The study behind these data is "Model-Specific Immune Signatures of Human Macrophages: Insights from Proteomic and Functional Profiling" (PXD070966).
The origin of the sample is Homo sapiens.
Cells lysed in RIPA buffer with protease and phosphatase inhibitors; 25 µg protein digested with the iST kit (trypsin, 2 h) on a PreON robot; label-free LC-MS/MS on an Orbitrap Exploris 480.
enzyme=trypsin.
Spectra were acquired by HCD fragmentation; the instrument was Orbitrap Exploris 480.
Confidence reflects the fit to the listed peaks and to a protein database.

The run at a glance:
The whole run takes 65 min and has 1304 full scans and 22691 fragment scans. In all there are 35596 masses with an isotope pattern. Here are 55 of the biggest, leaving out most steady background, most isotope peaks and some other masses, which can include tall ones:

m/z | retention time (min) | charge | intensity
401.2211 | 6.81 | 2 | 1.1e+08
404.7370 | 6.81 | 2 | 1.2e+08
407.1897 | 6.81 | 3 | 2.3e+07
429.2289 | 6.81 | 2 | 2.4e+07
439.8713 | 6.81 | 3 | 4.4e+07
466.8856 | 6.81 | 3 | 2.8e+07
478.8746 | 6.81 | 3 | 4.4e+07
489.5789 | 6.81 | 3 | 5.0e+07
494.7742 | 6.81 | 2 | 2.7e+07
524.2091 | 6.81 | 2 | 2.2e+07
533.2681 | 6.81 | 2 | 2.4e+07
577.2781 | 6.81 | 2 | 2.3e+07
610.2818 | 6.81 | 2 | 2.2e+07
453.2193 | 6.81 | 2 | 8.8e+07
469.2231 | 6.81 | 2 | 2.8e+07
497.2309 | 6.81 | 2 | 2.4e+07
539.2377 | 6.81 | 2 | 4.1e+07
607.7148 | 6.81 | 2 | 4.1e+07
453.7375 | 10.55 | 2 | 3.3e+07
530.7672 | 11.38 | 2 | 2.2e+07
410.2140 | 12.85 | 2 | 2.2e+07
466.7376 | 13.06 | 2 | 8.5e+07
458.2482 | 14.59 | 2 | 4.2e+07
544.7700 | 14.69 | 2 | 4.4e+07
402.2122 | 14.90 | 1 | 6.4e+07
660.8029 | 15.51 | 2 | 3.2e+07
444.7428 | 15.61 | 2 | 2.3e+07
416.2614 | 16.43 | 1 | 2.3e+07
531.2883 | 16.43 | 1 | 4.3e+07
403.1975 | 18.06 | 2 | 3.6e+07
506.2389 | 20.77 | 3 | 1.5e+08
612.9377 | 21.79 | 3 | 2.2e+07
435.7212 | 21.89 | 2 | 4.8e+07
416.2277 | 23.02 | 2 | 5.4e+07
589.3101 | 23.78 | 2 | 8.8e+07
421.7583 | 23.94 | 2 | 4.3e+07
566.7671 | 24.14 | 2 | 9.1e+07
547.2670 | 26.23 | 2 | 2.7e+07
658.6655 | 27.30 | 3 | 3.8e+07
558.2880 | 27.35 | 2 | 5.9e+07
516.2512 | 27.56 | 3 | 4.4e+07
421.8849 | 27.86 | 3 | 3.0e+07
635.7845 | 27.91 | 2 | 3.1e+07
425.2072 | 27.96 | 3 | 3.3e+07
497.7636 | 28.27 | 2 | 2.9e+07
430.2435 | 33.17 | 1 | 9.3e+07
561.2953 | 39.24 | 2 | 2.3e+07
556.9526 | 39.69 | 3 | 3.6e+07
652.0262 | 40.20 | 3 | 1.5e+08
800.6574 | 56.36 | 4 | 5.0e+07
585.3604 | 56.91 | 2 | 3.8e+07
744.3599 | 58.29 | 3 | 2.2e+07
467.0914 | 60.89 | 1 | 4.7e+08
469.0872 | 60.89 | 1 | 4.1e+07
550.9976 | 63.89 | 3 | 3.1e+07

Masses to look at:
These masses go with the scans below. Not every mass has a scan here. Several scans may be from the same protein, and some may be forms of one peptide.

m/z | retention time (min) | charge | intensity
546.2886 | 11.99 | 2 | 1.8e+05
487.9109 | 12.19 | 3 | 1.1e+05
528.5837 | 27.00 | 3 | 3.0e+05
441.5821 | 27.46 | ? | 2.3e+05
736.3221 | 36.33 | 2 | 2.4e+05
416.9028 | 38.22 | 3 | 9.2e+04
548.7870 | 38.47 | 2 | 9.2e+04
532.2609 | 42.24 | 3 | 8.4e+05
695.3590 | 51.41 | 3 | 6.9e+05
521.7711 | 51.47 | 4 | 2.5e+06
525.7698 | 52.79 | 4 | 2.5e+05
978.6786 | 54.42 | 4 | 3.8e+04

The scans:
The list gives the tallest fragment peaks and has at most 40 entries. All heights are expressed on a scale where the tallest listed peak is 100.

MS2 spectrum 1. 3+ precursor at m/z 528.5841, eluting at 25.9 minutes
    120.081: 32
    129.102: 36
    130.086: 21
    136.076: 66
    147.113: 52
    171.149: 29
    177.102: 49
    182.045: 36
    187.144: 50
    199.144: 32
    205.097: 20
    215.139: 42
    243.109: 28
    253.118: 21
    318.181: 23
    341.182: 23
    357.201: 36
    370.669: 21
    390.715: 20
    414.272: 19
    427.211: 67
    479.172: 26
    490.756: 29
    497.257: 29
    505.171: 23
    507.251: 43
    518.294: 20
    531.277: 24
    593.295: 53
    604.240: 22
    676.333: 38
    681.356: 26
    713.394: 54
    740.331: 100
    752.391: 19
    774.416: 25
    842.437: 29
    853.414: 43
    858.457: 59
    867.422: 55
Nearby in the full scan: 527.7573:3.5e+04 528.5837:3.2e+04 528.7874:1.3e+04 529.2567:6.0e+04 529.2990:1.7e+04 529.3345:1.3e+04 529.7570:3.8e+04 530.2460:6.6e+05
Likeliest peptide: DM(ox)NQVLDAYENKK
Conf.: 0.99
Annotation: 147.113 [y1 +K], 518.294 [y4 +ENK], 681.356 [y5 +Y], 341.182 [y5++], 752.391 [y6 +A], 867.422 [y7 +D], 490.756 [y8++ +L], 505.171 [b4], 604.240 [b5 +V], 129.102 [y1-H2O], 130.086 [y1-NH3], 507.251 [precursor-CH4SO+++], 136.076 [imm Y]

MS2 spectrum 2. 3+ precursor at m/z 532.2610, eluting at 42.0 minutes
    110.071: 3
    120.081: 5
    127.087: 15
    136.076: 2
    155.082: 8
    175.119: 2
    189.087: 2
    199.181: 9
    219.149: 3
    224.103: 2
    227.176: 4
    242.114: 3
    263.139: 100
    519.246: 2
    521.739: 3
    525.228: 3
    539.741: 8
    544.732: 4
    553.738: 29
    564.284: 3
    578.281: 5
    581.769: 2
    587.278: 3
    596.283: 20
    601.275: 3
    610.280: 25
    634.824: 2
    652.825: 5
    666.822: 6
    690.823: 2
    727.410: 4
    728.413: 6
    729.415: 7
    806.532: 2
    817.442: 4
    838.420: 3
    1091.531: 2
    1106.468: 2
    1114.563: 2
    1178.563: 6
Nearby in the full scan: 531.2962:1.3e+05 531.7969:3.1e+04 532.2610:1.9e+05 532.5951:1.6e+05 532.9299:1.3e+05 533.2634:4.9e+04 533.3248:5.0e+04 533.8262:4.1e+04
Likeliest peptide: GPSSEAM(ox)HVGHLIPF
Conf.: 0.65
Runners-up: GPSSEAMHVGH(ox)LIPF (confidence 0.05); GPSSEAMH(ox)VGHLIPF (confidence 0.05)
Positional isomers that this scan does not fully resolve.
Annotation, assuming the first: 263.139 [y2 +PF], 155.082 [b2 +GP], 242.114 [b3 +S], 1106.468 [b11], 553.738 [b11++], 610.280 [b12++ +L], 666.822 [b13++ +I], 224.103 [b3-H2O], 544.732 [b11-H2O++], 601.275 [b12-H2O++], 127.087 [a2], 199.181 [int(LI-CO)], 227.176 [int(LI)], 110.071 [imm H], 120.081 [imm F]

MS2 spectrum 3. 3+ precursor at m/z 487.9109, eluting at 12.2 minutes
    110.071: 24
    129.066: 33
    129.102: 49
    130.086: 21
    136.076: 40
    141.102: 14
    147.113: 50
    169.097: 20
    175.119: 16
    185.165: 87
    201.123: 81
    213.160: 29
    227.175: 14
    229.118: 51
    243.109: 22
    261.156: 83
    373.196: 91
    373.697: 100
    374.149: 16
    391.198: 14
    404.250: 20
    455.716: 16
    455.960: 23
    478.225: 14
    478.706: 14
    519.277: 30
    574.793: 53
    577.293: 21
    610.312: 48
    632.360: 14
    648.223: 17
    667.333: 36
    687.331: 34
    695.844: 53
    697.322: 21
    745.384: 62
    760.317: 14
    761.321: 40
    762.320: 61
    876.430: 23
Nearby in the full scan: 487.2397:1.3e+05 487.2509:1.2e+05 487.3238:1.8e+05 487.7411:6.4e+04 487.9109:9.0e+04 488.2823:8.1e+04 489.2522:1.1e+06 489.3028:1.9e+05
Likeliest peptide: AGNASK(cam)DEIDSAVK
Conf.: 0.75
Annotation: 147.113 [y1 +K], 404.250 [y4 +SAV], 519.277 [y5 +D], 632.360 [y6 +I], 876.430 [y8 +DE], 574.793 [y10++ +SK(cam)], 610.312 [y11++ +A], 667.333 [y12++ +N], 695.844 [y13++ +G], 129.066 [b2 +AG], 243.109 [b3 +N], 129.102 [y1-H2O], 130.086 [y1-NH3], 687.331 [y13-NH3++]

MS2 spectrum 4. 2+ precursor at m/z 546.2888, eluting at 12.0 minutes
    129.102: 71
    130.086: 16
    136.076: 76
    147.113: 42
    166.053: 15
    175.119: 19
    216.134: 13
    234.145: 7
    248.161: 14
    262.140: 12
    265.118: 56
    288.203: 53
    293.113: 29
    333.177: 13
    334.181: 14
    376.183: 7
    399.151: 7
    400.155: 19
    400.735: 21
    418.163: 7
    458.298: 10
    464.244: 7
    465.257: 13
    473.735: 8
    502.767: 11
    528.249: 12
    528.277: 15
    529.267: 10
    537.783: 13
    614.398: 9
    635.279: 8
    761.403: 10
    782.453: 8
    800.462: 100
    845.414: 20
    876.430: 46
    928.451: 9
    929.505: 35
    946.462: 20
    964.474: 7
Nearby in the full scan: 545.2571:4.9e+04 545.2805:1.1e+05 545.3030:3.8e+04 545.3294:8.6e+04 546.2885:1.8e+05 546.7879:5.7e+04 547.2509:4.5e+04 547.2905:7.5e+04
Likeliest peptide: SKDEIDSAVK
Conf.: 0.75
Annotation: 147.113 [y1 +K], 761.403 [y7], 876.430 [y8 +D], 502.767 [y9++ +K], 216.134 [b2 +SK], 129.102 [y1-H2O], 130.086 [y1-NH3]

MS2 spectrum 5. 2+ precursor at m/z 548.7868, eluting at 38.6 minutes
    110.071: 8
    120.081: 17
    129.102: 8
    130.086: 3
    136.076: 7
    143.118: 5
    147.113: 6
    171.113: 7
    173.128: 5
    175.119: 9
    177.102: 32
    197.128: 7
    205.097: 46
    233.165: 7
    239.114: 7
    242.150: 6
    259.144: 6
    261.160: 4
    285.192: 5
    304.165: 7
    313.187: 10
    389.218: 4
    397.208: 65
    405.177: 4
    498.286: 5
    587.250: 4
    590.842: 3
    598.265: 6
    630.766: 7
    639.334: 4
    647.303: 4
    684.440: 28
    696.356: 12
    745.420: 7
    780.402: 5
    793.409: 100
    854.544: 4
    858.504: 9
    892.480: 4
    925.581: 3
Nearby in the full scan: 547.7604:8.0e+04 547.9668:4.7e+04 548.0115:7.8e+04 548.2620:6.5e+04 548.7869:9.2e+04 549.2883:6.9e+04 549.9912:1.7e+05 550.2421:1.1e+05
Likeliest peptide: GFVPGSYLEK
Conf.: 0.99
Annotation: 147.113 [y1 +K], 639.334 [y5], 696.356 [y6 +G], 793.409 [y7 +P], 397.208 [y7++], 892.480 [y8 +V], 205.097 [b2 +GF], 304.165 [b3 +V], 129.102 [y1-H2O], 130.086 [y1-NH3], 177.102 [a2], 197.128 [int(VP)], 405.177 [int(PGSY)], 647.303 [int(PGSYLE)], 120.081 [imm F], 136.076 [imm Y]

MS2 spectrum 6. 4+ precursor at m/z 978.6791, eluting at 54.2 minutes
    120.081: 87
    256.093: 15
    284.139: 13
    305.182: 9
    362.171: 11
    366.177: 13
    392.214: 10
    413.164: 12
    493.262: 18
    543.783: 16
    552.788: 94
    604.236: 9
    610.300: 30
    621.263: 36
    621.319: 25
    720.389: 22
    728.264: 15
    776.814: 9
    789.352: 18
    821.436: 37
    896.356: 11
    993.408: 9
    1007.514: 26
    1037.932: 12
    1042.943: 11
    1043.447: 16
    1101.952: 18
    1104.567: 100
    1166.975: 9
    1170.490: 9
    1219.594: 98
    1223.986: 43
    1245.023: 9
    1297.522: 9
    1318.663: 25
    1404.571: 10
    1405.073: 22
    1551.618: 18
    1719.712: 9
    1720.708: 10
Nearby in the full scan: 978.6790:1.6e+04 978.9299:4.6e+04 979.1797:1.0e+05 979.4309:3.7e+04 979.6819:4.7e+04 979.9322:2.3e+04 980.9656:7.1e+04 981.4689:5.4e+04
Likeliest peptide: ADC(cam)PP(ox)GNPAPTSNHGPDATEAEEDFVDPWTVQTSSAK
Conf.: 0.35
Annotation: 305.182 [y3 +SAK], 392.214 [y4 +S], 493.262 [y5 +T], 621.319 [y6 +Q], 720.389 [y7 +V], 821.436 [y8 +T], 1007.514 [y9 +W], 1104.567 [y10 +P], 552.788 [y10++], 1219.594 [y11 +D], 610.300 [y11++], 1318.663 [y12 +V], 728.264 [b7], 896.356 [b9 +PA], 993.408 [b10 +P], 1101.952 [b22++], 1223.986 [b24++ +ED], 1297.522 [b25++ +F], 1404.571 [b27++ +VD], 543.783 [y10-H2O++], 284.139 [int(PW)], 362.171 [int(DFV)], 120.081 [imm F], 1405.073 [b27++ isotope]

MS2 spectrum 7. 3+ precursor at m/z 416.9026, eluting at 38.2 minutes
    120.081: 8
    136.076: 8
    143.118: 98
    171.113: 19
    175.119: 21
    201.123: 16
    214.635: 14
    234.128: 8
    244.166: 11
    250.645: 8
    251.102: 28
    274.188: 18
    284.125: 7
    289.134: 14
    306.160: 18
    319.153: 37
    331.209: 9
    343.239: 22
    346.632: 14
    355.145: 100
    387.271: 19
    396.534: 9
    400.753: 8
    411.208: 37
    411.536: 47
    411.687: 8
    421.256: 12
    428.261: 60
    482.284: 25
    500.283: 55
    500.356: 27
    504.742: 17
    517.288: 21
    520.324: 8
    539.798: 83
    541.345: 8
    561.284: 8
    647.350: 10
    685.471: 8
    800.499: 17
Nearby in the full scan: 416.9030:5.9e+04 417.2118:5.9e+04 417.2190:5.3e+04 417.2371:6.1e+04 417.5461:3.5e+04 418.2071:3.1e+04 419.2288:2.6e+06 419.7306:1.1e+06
Likeliest peptide: GIDYDK(cam)LIVR
Conf.: 0.90
Annotation: 175.119 [y1 +R], 274.188 [y2 +V], 387.271 [y3 +I], 500.356 [y4 +L], 685.471 [y5 +K(cam)], 343.239 [y5++], 800.499 [y6 +D], 400.753 [y6++], 482.284 [y7++ +Y], 539.798 [y8++ +D], 171.113 [b2 +GI], 143.118 [a2], 136.076 [imm Y]

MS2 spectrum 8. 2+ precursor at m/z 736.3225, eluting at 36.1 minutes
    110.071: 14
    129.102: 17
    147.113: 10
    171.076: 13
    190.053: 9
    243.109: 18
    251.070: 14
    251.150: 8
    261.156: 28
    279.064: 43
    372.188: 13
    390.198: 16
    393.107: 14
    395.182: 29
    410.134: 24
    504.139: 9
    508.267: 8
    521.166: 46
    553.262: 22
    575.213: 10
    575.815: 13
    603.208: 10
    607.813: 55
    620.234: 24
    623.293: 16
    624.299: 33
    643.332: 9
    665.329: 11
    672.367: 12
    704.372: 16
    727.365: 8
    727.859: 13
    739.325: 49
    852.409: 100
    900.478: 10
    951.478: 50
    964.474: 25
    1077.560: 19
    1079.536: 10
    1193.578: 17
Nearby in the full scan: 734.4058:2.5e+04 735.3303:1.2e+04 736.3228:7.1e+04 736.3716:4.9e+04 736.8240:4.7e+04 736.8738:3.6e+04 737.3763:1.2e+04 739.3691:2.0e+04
Likeliest peptide: DM(diox)NQVLDAYENK
Conf.: 0.90
Annotation: 147.113 [y1 +K], 261.156 [y2 +N], 390.198 [y3 +E], 553.262 [y4 +Y], 624.299 [y5 +A], 739.325 [y6 +D], 852.409 [y7 +L], 951.478 [y8 +V], 1079.536 [y9 +Q], 1193.578 [y10 +N], 279.064 [b2 +DM(diox)], 393.107 [b3 +N], 521.166 [b4 +Q], 620.234 [b5 +V], 129.102 [y1-H2O], 372.188 [y3-H2O], 504.139 [b4-NH3], 603.208 [b5-NH3], 251.070 [a2], 243.109 [int(NQ)]

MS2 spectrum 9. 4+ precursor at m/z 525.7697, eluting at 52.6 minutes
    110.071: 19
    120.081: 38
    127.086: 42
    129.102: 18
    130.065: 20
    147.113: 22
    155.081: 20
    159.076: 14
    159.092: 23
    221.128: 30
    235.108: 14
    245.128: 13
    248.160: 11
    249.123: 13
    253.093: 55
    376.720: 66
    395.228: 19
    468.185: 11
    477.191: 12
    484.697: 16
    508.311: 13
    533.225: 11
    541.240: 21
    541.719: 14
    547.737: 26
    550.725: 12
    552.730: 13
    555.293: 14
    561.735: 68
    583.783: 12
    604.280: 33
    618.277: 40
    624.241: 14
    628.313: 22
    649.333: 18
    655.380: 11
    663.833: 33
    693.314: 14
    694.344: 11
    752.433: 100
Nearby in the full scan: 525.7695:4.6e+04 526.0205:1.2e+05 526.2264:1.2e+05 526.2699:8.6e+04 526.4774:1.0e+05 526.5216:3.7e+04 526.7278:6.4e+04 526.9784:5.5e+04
Likeliest peptide: GPSSEAM(diox)HVGHLIPFIFTK
Conf.: 0.80
Annotation: 147.113 [y1 +K], 248.160 [y2 +T], 395.228 [y3 +F], 508.311 [y4 +I], 655.380 [y5 +F], 752.433 [y6 +P], 376.720 [y6++], 649.333 [y17+++], 155.081 [b2 +GP], 561.735 [b11++], 618.277 [b12++ +L], 129.102 [y1-H2O], 552.730 [b11-H2O++], 127.086 [a2], 221.128 [int(FT-CO)], 245.128 [int(PF)], 249.123 [int(FT)], 110.071 [imm H], 120.081 [imm F]

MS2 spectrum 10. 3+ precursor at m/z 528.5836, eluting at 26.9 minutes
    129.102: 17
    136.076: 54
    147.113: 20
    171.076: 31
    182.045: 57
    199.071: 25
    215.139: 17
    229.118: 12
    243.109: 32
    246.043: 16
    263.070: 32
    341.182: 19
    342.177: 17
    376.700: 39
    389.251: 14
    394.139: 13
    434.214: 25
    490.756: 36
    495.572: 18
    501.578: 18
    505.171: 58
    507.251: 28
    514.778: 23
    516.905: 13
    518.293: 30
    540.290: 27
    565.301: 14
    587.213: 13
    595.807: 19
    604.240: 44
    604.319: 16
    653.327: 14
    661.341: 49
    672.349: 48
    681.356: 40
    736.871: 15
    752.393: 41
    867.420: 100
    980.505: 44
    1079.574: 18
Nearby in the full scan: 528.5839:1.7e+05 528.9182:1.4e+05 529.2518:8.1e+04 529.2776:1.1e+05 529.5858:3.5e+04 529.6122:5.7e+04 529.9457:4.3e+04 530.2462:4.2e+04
Same precursor as scan 1. Shared peaks include scan 1's b5, y1, y4, y5, y5++, y6, y7 and y8++.
Likeliest peptide: DM(ox)NQVLDAYENKK
Conf.: 0.99
Annotation: 147.113 [y1 +K], 389.251 [y3 +NK], 518.293 [y4 +E], 681.356 [y5 +Y], 341.182 [y5++], 752.393 [y6 +A], 376.700 [y6++], 867.420 [y7 +D], 434.214 [y7++], 980.505 [y8 +L], 490.756 [y8++], 1079.574 [y9 +V], 540.290 [y9++], 604.319 [y10++ +Q], 661.341 [y11++ +N], 263.070 [b2 +DM(ox)], 505.171 [b4 +NQ], 604.240 [b5 +V], 129.102 [y1-H2O], 595.807 [y10-NH3++], 199.071 [b2-CH4SO], 587.213 [b5-NH3], 653.327 [b6-CH4SO], 507.251 [precursor-CH4SO+++], 229.118 [int(LD)], 243.109 [int(NQ)], 342.177 [int(NQV)], 136.076 [imm Y]

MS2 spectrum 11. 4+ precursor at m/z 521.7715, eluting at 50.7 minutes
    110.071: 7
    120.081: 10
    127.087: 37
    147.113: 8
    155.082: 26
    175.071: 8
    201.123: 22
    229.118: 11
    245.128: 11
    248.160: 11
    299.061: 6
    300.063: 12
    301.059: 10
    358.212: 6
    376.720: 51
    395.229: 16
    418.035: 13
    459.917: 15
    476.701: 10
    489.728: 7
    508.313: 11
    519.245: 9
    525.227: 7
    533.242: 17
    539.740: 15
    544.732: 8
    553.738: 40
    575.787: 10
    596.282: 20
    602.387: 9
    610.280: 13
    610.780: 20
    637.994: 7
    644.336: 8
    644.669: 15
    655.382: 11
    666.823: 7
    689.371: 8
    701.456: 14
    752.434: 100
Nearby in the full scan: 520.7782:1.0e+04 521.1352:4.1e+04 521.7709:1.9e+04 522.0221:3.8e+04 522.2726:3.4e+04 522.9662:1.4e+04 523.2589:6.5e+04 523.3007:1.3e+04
Likeliest peptide: GPSSEAM(ox)HVGHLIPFIFTK
Conf.: 0.99
Annotation: 147.113 [y1 +K], 248.160 [y2 +T], 395.229 [y3 +F], 508.313 [y4 +I], 655.382 [y5 +F], 752.434 [y6 +P], 376.720 [y6++], 155.082 [b2 +GP], 553.738 [b11++], 610.280 [b12++ +L], 666.823 [b13++ +I], 544.732 [b11-H2O++], 127.087 [a2], 175.071 [int(SS)], 245.128 [int(PF)], 358.212 [int(IPF)], 110.071 [imm H], 120.081 [imm F]

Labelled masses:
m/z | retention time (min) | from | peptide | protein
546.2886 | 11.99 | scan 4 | SKDEIDSAVK (uncertain) | WARS1, if the peptide is right
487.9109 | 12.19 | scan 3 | AGNASK(cam)DEIDSAVK (uncertain) | WARS1, if the peptide is right
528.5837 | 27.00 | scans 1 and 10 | DM(ox)NQVLDAYENKK | WARS1
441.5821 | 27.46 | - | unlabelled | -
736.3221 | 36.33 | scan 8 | DM(diox)NQVLDAYENK | WARS1
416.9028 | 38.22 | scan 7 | GIDYDK(cam)LIVR | WARS1
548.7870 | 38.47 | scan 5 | GFVPGSYLEK | PSTPIP1
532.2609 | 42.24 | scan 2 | GPSSEAM(ox)HVGHLIPF (uncertain) | WARS1, if the peptide is right
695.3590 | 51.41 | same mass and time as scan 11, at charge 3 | GPSSEAM(ox)HVGHLIPFIFTK | WARS1
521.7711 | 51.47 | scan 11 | GPSSEAM(ox)HVGHLIPFIFTK | WARS1
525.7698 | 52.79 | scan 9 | GPSSEAM(diox)HVGHLIPFIFTK (uncertain) | WARS1, if the peptide is right
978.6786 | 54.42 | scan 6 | ADC(cam)PP(ox)GNPAPTSNHGPDATEAEEDFVDPWTVQTSSAK (only a guess) | WARS1, if the peptide is right

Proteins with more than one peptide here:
- Scans 1, 7, 8, 10 and 11: 4 peptides of Tryptophan--tRNA ligase, cytoplasmic (WARS1, P23381). These scans cover residues 97-106, 142-154 and 163-181 of its 471 residues. Scans 2, 3, 4, 6 and 9 may belong here too.